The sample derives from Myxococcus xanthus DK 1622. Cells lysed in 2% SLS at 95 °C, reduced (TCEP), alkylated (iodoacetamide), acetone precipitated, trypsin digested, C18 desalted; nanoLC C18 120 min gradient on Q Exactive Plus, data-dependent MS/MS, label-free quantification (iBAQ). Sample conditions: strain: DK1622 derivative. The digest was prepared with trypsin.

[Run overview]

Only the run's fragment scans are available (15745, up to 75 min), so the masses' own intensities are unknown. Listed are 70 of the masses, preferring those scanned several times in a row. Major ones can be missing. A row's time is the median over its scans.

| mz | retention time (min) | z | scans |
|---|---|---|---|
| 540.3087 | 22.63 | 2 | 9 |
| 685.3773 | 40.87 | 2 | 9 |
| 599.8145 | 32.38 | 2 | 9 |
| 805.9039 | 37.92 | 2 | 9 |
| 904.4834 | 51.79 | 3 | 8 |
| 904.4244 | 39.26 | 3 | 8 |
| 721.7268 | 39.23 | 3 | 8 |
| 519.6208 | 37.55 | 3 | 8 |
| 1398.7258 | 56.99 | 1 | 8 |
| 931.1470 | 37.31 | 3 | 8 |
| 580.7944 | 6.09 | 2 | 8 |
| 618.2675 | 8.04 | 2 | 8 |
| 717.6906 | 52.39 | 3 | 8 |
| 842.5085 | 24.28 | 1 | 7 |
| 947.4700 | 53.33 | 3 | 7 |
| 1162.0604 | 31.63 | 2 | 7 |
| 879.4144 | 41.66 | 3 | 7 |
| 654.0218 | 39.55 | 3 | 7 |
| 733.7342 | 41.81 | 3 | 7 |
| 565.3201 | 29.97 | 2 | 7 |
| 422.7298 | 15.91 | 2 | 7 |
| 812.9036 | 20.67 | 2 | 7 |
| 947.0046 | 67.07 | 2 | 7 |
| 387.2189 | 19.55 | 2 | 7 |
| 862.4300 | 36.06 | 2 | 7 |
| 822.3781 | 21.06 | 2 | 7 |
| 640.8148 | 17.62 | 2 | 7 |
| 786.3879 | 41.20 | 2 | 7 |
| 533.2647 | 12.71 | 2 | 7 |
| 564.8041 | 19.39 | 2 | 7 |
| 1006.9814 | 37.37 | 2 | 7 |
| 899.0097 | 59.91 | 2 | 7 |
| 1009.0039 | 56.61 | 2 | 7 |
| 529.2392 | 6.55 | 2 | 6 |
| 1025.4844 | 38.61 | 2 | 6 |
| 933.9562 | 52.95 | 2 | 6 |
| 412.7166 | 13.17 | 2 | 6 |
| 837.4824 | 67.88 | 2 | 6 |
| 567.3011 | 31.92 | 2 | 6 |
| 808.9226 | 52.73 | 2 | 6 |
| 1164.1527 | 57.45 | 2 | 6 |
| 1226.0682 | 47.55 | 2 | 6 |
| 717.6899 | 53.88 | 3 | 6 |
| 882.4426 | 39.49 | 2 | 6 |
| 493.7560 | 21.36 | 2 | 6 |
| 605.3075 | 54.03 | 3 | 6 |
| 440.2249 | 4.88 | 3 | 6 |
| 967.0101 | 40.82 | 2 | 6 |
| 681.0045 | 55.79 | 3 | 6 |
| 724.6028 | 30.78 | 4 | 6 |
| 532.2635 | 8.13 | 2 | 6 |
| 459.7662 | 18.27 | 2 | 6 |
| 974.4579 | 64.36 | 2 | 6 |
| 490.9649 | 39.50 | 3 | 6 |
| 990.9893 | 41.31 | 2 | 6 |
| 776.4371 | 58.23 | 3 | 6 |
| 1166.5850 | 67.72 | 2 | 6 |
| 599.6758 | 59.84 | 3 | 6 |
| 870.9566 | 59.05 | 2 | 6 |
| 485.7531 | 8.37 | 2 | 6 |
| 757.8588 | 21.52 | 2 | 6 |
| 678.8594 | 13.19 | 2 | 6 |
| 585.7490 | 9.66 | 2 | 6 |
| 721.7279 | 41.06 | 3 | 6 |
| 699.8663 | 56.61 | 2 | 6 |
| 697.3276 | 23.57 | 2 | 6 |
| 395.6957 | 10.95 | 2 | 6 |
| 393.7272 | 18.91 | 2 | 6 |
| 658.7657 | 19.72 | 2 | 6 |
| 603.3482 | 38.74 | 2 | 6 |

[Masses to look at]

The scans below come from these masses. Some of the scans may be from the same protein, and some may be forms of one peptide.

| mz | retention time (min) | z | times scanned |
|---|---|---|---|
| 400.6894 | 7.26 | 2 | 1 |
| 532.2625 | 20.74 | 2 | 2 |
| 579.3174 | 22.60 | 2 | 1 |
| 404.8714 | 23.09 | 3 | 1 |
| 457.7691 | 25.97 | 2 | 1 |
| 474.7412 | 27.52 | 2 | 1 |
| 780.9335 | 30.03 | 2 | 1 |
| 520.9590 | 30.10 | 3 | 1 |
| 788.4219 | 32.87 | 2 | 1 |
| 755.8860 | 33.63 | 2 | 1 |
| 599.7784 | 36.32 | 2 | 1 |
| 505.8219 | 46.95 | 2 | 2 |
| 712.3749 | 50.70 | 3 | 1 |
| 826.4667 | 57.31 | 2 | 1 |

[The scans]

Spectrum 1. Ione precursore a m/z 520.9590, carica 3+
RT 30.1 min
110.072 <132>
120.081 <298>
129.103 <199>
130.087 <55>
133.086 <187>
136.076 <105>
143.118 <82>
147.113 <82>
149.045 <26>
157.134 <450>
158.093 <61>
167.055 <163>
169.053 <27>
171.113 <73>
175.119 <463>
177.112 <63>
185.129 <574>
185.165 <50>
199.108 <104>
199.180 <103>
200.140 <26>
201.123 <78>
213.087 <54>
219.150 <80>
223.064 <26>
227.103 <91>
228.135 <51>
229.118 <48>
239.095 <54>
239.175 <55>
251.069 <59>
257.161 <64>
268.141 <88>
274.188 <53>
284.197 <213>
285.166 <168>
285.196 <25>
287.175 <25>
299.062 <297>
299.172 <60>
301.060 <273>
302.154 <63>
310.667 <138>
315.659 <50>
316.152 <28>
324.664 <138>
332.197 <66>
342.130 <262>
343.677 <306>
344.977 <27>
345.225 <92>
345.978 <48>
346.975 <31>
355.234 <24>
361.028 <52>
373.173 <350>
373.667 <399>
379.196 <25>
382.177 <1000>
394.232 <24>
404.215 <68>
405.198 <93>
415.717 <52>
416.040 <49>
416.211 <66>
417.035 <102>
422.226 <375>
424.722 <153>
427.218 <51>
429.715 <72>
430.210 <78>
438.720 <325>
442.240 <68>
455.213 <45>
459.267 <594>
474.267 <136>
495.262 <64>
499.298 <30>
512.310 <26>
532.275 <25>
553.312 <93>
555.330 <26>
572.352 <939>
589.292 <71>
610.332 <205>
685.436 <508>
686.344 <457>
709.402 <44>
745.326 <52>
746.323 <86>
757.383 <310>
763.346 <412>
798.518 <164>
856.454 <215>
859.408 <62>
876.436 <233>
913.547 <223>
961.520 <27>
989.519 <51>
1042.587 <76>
Leading candidate: QRHPEDIIINAVR
Confidence: confident
Marked peaks:
175.119,y1
274.188,y2
345.225,y3
459.267,y4
572.352,y5
685.436,y6
798.518,y7
913.547,y8
1042.587,y9
285.166,b2
422.226,b3
324.664,b5^2
763.346,b6
382.177,b6^2
876.436,b7
438.720,b7^2
989.519,b8
495.262,b8^2
158.093,y1-NH3
257.161,y2-NH3
442.240,y4-NH3
555.330,y5-NH3
268.141,b2-NH3
404.215,b3-H2O
405.198,b3-NH3
315.659,b5-H2O^2
316.152,b5-NH3^2
746.323,b6-NH3
373.173,b6-H2O^2
373.667,b6-NH3^2
859.408,b7-NH3
429.715,b7-H2O^2
430.210,b7-NH3^2
394.232,a3
961.520,a8
143.118,AV-CO internal
171.113,AV internal
199.108,PE-CO internal
200.140,IN-CO internal
201.123,DI-CO internal
227.103,PE internal
228.135,IN internal
229.118,DI internal
299.172,INA internal
342.130,PED internal
455.213,PEDI internal
110.072,imm(H)

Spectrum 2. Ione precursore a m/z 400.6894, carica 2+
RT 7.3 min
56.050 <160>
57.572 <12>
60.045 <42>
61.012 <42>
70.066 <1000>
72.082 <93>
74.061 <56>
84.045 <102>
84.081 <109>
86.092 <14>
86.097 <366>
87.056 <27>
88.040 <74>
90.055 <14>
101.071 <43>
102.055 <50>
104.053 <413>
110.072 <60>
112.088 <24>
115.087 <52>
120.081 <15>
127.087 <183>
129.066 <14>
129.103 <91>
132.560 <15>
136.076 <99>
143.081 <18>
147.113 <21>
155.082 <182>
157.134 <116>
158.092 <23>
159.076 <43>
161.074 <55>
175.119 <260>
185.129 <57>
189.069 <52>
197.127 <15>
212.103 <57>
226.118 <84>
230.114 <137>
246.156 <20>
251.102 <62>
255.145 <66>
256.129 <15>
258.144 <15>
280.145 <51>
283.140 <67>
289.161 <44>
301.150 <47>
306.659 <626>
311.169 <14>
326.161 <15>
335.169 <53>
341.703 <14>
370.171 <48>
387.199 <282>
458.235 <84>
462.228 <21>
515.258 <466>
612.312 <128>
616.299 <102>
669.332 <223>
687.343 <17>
Leading candidate: MGPGAPDR
Confidence: confident
Marked peaks:
175.119,y1
387.199,y3
458.235,y4
515.258,y5
612.312,y6
306.659,y6^2
669.332,y7
335.169,y7^2
189.069,b2
158.092,y1-NH3
370.171,y3-NH3
326.161,y7-H2O^2
161.074,a2
101.071,GA-CO internal
127.087,GP-CO internal
129.066,GA internal
155.082,GP internal
212.103,GPG internal
226.118,PGA internal
283.140,GPGA internal
70.066,imm(P)
88.040,imm(D)
104.053,imm(M)
112.088,imm(R-NH3)

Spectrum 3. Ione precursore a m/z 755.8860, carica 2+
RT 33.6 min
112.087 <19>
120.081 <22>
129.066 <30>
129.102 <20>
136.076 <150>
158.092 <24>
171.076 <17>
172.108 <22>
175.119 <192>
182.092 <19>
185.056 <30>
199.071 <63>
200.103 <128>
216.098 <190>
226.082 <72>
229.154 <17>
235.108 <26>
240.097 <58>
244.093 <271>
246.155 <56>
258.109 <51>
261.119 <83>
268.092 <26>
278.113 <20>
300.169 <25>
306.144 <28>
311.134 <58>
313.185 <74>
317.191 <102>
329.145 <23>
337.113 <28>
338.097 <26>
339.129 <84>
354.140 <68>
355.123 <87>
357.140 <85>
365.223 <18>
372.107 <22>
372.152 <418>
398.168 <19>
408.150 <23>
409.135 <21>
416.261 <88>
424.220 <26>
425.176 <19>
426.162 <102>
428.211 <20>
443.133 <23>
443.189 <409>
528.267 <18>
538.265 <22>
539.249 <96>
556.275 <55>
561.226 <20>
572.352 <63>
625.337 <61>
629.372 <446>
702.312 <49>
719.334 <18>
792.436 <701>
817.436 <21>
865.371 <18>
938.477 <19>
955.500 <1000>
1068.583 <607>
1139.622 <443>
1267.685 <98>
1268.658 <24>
Leading candidate: NEQALYYGGVVAAR
Confidence: confident
Marked peaks:
175.119,y1
246.155,y2
317.191,y3
416.261,y4
572.352,y6
629.372,y7
792.436,y8
955.500,y9
1068.583,y10
1139.622,y11
1267.685,y12
244.093,b2
372.152,b3
443.189,b4
556.275,b5
719.334,b6
158.092,y1-NH3
300.169,y3-NH3
938.477,y9-NH3
226.082,b2-H2O
354.140,b3-H2O
355.123,b3-NH3
425.176,b4-H2O
426.162,b4-NH3
538.265,b5-H2O
539.249,b5-NH3
702.312,b6-NH3
865.371,b7-NH3
216.098,a2
172.108,QA-CO internal
200.103,QA internal
240.097,EQ-H2O internal
258.109,EQ internal
278.113,YGG internal
311.134,EQA-H2O internal
313.185,QAL internal
329.145,EQA internal
112.087,imm(R-NH3)
136.076,imm(Y)

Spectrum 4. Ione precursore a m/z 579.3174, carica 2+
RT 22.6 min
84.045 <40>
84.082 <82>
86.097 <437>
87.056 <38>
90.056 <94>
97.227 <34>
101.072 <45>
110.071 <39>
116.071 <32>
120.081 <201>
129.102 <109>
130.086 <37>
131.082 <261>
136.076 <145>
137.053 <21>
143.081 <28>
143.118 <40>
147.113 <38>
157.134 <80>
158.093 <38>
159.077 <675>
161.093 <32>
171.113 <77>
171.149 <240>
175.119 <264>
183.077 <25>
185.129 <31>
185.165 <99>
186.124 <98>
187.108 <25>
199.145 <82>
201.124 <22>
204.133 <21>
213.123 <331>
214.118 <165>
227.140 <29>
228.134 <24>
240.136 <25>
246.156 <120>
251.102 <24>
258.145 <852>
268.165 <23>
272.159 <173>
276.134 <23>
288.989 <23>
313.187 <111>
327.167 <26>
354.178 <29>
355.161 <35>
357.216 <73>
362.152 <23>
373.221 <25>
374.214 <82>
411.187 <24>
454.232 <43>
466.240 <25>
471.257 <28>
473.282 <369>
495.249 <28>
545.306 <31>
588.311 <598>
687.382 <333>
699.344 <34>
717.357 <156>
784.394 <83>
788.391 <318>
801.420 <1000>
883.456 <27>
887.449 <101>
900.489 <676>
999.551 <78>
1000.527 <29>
Leading candidate: SAVVNVDVQAR
Confidence: confident
Marked peaks:
175.119,y1
246.156,y2
374.214,y3
473.282,y4
588.311,y5
687.382,y6
801.420,y7
900.489,y8
999.551,y9
159.077,b2
258.145,b3
357.216,b4
471.257,b5
158.093,y1-NH3
784.394,y7-NH3
883.456,y8-NH3
240.136,b3-H2O
454.232,b5-NH3
131.082,a2
143.118,AV-CO internal
171.113,AV internal
171.149,VV-CO internal
186.124,VN-CO internal
199.145,VV internal
214.118,VN internal
228.134,VQ internal
313.187,VVN internal
84.045,imm(Q-NH3)
87.056,imm(N)
101.072,imm(Q)
Likely co-fragmented peptide: SALVAGDEQLR/2 at m/z 579.81, with b3 272.159, y4 545.306, y6 717.357, y7 788.391

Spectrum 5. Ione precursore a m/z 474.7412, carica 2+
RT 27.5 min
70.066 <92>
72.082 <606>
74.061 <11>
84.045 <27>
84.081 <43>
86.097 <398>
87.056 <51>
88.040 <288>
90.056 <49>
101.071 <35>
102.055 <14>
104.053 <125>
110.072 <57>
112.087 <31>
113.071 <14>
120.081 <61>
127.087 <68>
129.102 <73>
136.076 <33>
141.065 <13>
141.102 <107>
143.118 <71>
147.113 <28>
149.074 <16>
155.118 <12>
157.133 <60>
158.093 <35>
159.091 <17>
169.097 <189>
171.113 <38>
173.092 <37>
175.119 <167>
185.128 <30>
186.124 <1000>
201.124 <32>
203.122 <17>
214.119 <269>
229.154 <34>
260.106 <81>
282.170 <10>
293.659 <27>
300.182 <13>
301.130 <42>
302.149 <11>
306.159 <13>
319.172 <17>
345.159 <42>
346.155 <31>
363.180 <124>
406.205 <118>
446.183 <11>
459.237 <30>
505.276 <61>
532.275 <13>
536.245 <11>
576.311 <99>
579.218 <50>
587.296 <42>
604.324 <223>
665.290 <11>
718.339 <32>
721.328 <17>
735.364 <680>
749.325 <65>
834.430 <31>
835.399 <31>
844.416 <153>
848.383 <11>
Leading candidate: NVMQIGMR
Confidence: confident
Marked peaks:
175.119,y1
306.159,y2
363.180,y3
604.324,y5
735.364,y6
834.430,y7
214.119,b2
345.159,b3
158.093,y1-NH3
346.155,y3-NH3
459.237,y4-NH3
587.296,y5-NH3
718.339,y6-NH3
87.056,a1
186.124,a2
143.118,IG-CO internal
171.113,IG internal
260.106,MQ internal
72.082,imm(V)
84.045,imm(Q-NH3)
86.097,imm(L/I)
101.071,imm(Q)
104.053,imm(M)
112.087,imm(R-NH3)

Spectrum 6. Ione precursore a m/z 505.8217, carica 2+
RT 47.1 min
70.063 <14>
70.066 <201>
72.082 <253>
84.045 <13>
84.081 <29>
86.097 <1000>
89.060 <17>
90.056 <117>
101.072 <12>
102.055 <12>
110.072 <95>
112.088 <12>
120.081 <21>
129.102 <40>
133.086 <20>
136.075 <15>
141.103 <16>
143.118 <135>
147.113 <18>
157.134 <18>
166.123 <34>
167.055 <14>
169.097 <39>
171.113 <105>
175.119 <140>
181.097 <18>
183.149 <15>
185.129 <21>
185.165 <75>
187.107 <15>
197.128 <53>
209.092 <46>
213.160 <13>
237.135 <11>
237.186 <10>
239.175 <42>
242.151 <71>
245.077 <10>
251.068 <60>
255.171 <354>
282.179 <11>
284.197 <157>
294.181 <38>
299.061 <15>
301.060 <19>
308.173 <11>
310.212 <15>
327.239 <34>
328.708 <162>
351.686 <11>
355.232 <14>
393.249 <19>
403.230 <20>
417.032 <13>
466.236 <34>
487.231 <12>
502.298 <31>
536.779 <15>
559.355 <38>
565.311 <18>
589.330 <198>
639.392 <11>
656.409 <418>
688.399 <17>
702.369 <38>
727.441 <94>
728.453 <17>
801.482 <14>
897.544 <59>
Leading candidate: LGLAPALSLR
Confidence: confident
Marked peaks:
175.119,y1
559.355,y5
656.409,y6
328.708,y6^2
727.441,y7
897.544,y9
171.113,b2
284.197,b3
355.232,b4
639.392,y6-NH3
143.118,a2
327.239,a4
141.103,AP-CO internal
157.134,LA-CO internal
169.097,AP internal
185.129,LA internal
242.151,GLA internal
282.179,LAP internal
70.066,imm(P)
86.097,imm(L/I)
112.088,imm(R-NH3)

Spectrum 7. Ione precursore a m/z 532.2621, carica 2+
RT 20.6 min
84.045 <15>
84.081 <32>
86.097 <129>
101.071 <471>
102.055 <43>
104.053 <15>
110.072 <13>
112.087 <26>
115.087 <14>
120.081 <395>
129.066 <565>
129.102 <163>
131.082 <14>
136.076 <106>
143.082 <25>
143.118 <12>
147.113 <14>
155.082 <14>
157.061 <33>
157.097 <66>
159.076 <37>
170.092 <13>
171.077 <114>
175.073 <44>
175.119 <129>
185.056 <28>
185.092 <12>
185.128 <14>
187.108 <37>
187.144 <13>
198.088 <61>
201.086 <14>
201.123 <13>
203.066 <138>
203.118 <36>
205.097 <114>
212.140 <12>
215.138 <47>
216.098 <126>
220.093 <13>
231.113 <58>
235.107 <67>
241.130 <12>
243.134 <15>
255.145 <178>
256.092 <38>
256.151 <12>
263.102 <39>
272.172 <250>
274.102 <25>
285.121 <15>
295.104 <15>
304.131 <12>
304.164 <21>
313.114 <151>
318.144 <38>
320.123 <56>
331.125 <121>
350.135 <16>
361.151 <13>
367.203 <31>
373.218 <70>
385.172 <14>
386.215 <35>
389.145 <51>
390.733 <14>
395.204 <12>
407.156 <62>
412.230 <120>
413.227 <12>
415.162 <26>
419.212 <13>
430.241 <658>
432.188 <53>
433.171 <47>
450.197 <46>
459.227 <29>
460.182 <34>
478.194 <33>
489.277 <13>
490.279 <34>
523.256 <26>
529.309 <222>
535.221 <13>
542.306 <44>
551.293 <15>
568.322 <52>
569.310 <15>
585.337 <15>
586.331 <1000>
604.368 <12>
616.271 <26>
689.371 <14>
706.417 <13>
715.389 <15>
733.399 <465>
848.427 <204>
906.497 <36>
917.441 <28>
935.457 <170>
Leading candidate: GASDFGVGTPR
Confidence: confident
Marked peaks:
175.119,y1
272.172,y2
373.218,y3
430.241,y4
529.309,y5
586.331,y6
733.399,y7
367.203,y7^2
848.427,y8
935.457,y9
129.066,b2
216.098,b3
331.125,b4
478.194,b5
255.145,y2-NH3
412.230,y4-H2O
256.151,y5-H2O^2
568.322,y6-H2O
569.310,y6-NH3
715.389,y7-H2O
917.441,y9-H2O
459.227,y9-H2O^2
198.088,b3-H2O
313.114,b4-H2O
460.182,b5-H2O
616.271,b7-H2O
101.071,a2
450.197,a5
523.256,prec-H2O^2
129.102,GV-CO internal
131.082,AS-CO internal
157.097,GV internal
159.076,AS internal
175.073,SD-CO internal
185.056,SD-H2O internal
203.066,SD internal
205.097,FG internal
235.107,DF-CO internal
256.092,ASD-H2O internal
263.102,DF internal
274.102,ASD internal
304.164,FGV internal
320.123,DFG internal
350.135,SDF internal
407.156,SDFG internal
112.087,imm(R-NH3)
120.081,imm(F)

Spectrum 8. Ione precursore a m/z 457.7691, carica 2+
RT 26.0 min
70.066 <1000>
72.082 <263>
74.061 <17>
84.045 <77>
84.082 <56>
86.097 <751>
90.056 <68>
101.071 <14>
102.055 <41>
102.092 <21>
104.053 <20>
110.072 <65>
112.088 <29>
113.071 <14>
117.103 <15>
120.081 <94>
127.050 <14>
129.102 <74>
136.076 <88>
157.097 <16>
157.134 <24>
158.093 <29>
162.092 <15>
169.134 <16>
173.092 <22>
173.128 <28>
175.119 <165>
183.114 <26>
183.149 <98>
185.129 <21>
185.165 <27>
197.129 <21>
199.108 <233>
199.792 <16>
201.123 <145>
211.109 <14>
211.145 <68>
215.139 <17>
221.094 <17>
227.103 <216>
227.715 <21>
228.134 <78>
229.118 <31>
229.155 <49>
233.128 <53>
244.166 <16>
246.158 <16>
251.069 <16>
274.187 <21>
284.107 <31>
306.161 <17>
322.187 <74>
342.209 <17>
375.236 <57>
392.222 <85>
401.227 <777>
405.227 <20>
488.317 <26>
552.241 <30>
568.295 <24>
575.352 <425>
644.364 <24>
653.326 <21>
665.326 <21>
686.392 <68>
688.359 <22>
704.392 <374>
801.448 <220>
Leading candidate: LPESLTVR
Confidence: confident
Marked peaks:
175.119,y1
274.187,y2
375.236,y3
488.317,y4
575.352,y5
704.392,y6
801.448,y7
401.227,y7^2
211.145,b2
158.093,y1-NH3
392.222,y7-H2O^2
183.149,a2
173.128,SL-CO internal
183.114,SL-H2O internal
197.129,LT-H2O internal
199.108,PE-CO internal
201.123,SL internal
215.139,LT internal
227.103,PE internal
70.066,imm(P)
72.082,imm(V)
74.061,imm(T)
84.045,imm(E-H2O)
86.097,imm(L/I)
102.055,imm(E)
112.088,imm(R-NH3)

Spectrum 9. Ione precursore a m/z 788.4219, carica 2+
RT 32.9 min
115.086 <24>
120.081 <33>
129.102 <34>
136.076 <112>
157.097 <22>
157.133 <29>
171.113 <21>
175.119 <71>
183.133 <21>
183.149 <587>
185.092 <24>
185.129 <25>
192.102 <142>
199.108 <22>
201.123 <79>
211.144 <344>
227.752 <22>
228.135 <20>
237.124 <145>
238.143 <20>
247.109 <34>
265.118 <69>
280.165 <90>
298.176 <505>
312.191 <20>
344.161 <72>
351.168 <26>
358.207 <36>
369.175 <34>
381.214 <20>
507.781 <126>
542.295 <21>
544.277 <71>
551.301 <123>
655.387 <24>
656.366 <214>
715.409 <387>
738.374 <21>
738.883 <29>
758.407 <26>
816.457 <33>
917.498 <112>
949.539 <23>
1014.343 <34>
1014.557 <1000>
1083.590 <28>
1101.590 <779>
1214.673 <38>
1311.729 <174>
Leading candidate: YTPISPTTPSTLAAR
Confidence: confident
Marked peaks:
175.119,y1
715.409,y7
358.207,y7^2
816.457,y8
917.498,y9
1014.557,y10
507.781,y10^2
1101.590,y11
551.301,y11^2
1214.673,y12
1311.729,y13
656.366,y13^2
265.118,b2
542.295,y11-H2O^2
247.109,b2-H2O
344.161,b3-H2O
544.277,b5-H2O
237.124,a2
157.097,SP-CO internal
157.133,LA-CO internal
171.113,TP-CO internal
183.149,PI-CO internal
185.092,SP internal
185.129,LA internal
199.108,TP internal
201.123,IS internal
211.144,PI internal
280.165,PIS-H2O internal
298.176,PIS internal
312.191,TPI internal
136.076,imm(Y)

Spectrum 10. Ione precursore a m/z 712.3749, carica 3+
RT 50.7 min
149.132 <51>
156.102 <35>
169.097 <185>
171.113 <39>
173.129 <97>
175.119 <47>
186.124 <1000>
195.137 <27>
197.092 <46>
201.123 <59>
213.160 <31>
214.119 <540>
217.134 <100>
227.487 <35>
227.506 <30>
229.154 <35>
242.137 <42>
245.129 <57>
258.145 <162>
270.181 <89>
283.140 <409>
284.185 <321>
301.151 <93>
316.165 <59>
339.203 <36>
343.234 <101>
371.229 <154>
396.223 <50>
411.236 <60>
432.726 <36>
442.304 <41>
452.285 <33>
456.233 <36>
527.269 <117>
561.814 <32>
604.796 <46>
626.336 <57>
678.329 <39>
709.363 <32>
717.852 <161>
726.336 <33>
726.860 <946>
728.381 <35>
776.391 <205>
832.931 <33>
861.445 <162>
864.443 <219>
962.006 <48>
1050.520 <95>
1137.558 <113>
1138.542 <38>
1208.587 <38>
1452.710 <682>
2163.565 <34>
Leading candidate: NVSIGLVPFASWHTVASHGR
Confidence: confident
Marked peaks:
175.119,y1
456.233,y4
527.269,y5
626.336,y6
864.443,y8
432.726,y8^2
1050.520,y9
1137.558,y10
1208.587,y11
604.796,y11^2
678.329,y12^2
1452.710,y13
726.860,y13^2
776.391,y14^2
832.931,y15^2
861.445,y16^2
214.119,b2
301.151,b3
709.363,y7-H2O
717.852,y13-H2O^2
197.092,b2-NH3
283.140,b3-H2O
396.223,b4-H2O
186.124,a2
171.113,IG internal
173.129,SI-CO internal
201.123,SI internal
213.160,LV internal
217.134,PF-CO internal
245.129,PF internal
258.145,SIG internal
270.181,GLV internal
316.165,PFA internal
371.229,SIGL internal
726.336,PFASWH internal

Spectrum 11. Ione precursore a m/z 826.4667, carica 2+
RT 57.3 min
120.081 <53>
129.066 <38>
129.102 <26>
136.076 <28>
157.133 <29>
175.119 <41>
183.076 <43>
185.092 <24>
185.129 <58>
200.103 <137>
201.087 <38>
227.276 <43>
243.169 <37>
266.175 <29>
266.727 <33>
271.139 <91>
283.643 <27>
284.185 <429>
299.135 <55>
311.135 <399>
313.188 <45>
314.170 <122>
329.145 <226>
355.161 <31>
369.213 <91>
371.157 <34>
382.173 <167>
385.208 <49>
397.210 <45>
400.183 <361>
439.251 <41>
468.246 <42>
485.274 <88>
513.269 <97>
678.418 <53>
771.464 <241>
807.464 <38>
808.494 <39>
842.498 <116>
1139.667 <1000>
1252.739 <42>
Leading candidate: EAQALPSLAPLVESVK
Confidence: probable
Marked peaks:
771.464,y7
842.498,y8
1139.667,y11
201.087,b2
329.145,b3
400.183,b4
513.269,b5
129.102,y1-H2O
183.076,b2-H2O
311.135,b3-H2O
382.173,b4-H2O
485.274,a5
157.133,AL-CO internal
185.092,PS internal
185.129,AL internal
200.103,AQ internal
271.139,AQA internal
313.188,QAL internal
369.213,ALPS internal
439.251,PLVE internal

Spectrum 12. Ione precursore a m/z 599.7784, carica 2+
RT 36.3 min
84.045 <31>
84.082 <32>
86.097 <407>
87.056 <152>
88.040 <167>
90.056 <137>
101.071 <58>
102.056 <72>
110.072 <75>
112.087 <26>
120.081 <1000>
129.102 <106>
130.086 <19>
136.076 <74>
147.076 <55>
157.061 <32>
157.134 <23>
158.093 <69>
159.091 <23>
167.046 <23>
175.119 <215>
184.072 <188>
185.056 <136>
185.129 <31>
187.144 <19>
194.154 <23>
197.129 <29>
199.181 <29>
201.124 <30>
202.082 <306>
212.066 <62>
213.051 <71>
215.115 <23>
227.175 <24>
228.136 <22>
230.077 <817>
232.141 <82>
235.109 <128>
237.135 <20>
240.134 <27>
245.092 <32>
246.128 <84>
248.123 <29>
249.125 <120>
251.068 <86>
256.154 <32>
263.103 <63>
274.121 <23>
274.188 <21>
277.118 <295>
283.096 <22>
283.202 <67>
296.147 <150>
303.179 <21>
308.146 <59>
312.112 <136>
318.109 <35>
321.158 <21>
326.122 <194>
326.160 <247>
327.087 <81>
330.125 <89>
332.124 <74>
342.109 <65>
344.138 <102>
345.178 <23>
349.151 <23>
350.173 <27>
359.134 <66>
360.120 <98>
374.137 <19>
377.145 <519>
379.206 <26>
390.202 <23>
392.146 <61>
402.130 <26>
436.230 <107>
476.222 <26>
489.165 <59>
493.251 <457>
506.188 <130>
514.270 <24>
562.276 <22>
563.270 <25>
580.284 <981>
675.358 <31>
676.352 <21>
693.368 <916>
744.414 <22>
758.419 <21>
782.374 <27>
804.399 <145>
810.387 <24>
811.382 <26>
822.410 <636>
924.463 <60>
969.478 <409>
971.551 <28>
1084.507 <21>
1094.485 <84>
Leading candidate: NDFELSGGFGR
Confidence: confident
Marked peaks:
175.119,y1
232.141,y2
379.206,y3
436.230,y4
493.251,y5
580.284,y6
693.368,y7
822.410,y8
969.478,y9
1084.507,y10
230.077,b2
377.145,b3
506.188,b4
158.093,y1-NH3
215.115,y2-NH3
476.222,y5-NH3
562.276,y6-H2O
675.358,y7-H2O
804.399,y8-H2O
212.066,b2-H2O
213.051,b2-NH3
359.134,b3-H2O
360.120,b3-NH3
489.165,b4-NH3
87.056,a1
202.082,a2
349.151,a3
201.124,LS internal
235.109,DF-CO internal
249.125,FE-CO internal
263.103,DF internal
277.118,FE internal
374.137,DFE-H2O internal
390.202,FEL internal
392.146,DFE internal
84.045,imm(E-H2O)
86.097,imm(L/I)
88.040,imm(D)
102.056,imm(E)
112.087,imm(R-NH3)
120.081,imm(F)

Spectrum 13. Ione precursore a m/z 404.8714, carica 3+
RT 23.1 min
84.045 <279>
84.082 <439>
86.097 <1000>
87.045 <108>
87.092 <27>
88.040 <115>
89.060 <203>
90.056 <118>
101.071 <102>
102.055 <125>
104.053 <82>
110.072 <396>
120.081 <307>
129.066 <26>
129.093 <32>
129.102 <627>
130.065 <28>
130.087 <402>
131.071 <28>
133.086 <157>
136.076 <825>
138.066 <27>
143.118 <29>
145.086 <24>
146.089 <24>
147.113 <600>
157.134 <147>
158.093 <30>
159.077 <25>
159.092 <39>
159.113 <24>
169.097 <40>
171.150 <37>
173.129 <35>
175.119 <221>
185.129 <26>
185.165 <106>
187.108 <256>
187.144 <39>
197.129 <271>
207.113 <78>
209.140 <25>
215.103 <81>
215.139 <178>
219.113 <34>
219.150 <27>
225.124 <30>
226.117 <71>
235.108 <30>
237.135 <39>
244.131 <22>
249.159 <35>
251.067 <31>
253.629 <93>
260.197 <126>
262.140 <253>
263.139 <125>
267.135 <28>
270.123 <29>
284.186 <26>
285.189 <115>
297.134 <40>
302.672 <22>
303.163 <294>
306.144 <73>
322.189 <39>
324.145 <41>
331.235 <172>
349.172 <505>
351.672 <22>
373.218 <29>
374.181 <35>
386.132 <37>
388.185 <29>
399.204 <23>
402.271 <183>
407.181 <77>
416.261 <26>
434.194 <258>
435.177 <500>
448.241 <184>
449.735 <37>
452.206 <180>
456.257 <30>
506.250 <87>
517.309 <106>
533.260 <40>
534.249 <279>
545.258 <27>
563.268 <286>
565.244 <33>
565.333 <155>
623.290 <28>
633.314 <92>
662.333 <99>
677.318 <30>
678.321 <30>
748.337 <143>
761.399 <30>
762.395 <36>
Leading candidate: QWHVVDVSDK
Confidence: confident
Marked peaks:
147.113,y1
262.140,y2
349.172,y3
448.241,y4
563.268,y5
662.333,y6
761.399,y7
449.735,y8^2
452.206,b3
129.102,y1-H2O
130.087,y1-NH3
244.131,y2-H2O
545.258,y5-H2O
297.134,b2-H2O
434.194,b3-H2O
435.177,b3-NH3
533.260,b4-H2O
534.249,b4-NH3
267.135,b4-H2O^2
633.314,b5-NH3
748.337,b6-NH3
374.181,b6-H2O^2
101.071,a1
84.045,imm(Q-NH3)
84.082,imm(K-NH3)
88.040,imm(D)
110.072,imm(H)
159.092,imm(W)

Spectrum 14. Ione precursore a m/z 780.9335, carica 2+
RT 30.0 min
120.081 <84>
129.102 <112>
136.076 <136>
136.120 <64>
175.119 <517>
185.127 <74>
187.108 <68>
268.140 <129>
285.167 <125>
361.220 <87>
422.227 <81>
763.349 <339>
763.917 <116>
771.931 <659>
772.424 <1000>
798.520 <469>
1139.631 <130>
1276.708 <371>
Same neutral mass as scan 1, in a different charge state and at about the same time. The peaks in common include that scan's b2, b3, b6, y1 and y7.
Leading candidate: QRHPEDIIINAVR
Confidence: probable
Marked peaks:
175.119,y1
798.520,y7
1139.631,y10
1276.708,y11
285.167,b2
422.227,b3
763.349,b6
268.140,b2-NH3
771.931,prec-H2O^2
772.424,prec-NH3^2

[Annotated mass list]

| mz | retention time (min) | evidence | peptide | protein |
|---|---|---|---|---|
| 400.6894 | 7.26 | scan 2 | MGPGAPDR | Lipoprotein (Q1D4A6) |
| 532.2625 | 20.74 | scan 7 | GASDFGVGTPR | Lipoprotein (Q1D4A6) |
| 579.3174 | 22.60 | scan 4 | SAVVNVDVQAR | Peptidase, S1C (Protease Do) subfamily (Q1D819) |
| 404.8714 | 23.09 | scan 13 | QWHVVDVSDK | rplM |
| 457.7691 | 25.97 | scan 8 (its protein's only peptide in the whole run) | LPESLTVR | exoD (rests on one peptide) |
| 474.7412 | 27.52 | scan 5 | NVMQIGMR | Lipoprotein (Q1D4A6) |
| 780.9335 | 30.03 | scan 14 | QRHPEDIIINAVR | rplM |
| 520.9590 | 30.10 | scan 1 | QRHPEDIIINAVR | rplM |
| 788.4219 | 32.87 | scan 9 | YTPISPTTPSTLAAR | Glycosyl transferase, group 1 (Q1CVM7) |
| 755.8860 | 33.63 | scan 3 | NEQALYYGGVVAAR | Lipoprotein (Q1D4A6) |
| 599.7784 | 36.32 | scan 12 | NDFELSGGFGR | Lipoprotein (Q1D4A6) |
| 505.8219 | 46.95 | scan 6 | LGLAPALSLR | Lipoprotein (Q1D4A6) |
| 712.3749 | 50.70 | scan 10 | NVSIGLVPFASWHTVASHGR | Lipoprotein (Q1D4A6) |
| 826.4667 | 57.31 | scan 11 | EAQALPSLAPLVESVK | Peptidase, S1C (Protease Do) subfamily (Q1D819) |

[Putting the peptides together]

- Scans 1, 13 and 14: 2 peptides of Large ribosomal subunit protein uL13 (rplM, Q1DAU5). These scans cover residues 19-28 and 101-113 of its 151 residues.
- Scans 2, 3, 5, 6, 7, 10 and 12: 7 peptides of Lipoprotein (MXAN_4344, Q1D4A6). These scans cover residues 40-55, 139-159, 181-214 and 221-231 of its 251 residues.
- Scans 4 and 11: 2 peptides of Peptidase, S1C (Protease Do) subfamily (MXAN_2995, Q1D819). These scans cover residues 51-77 of its 493 residues.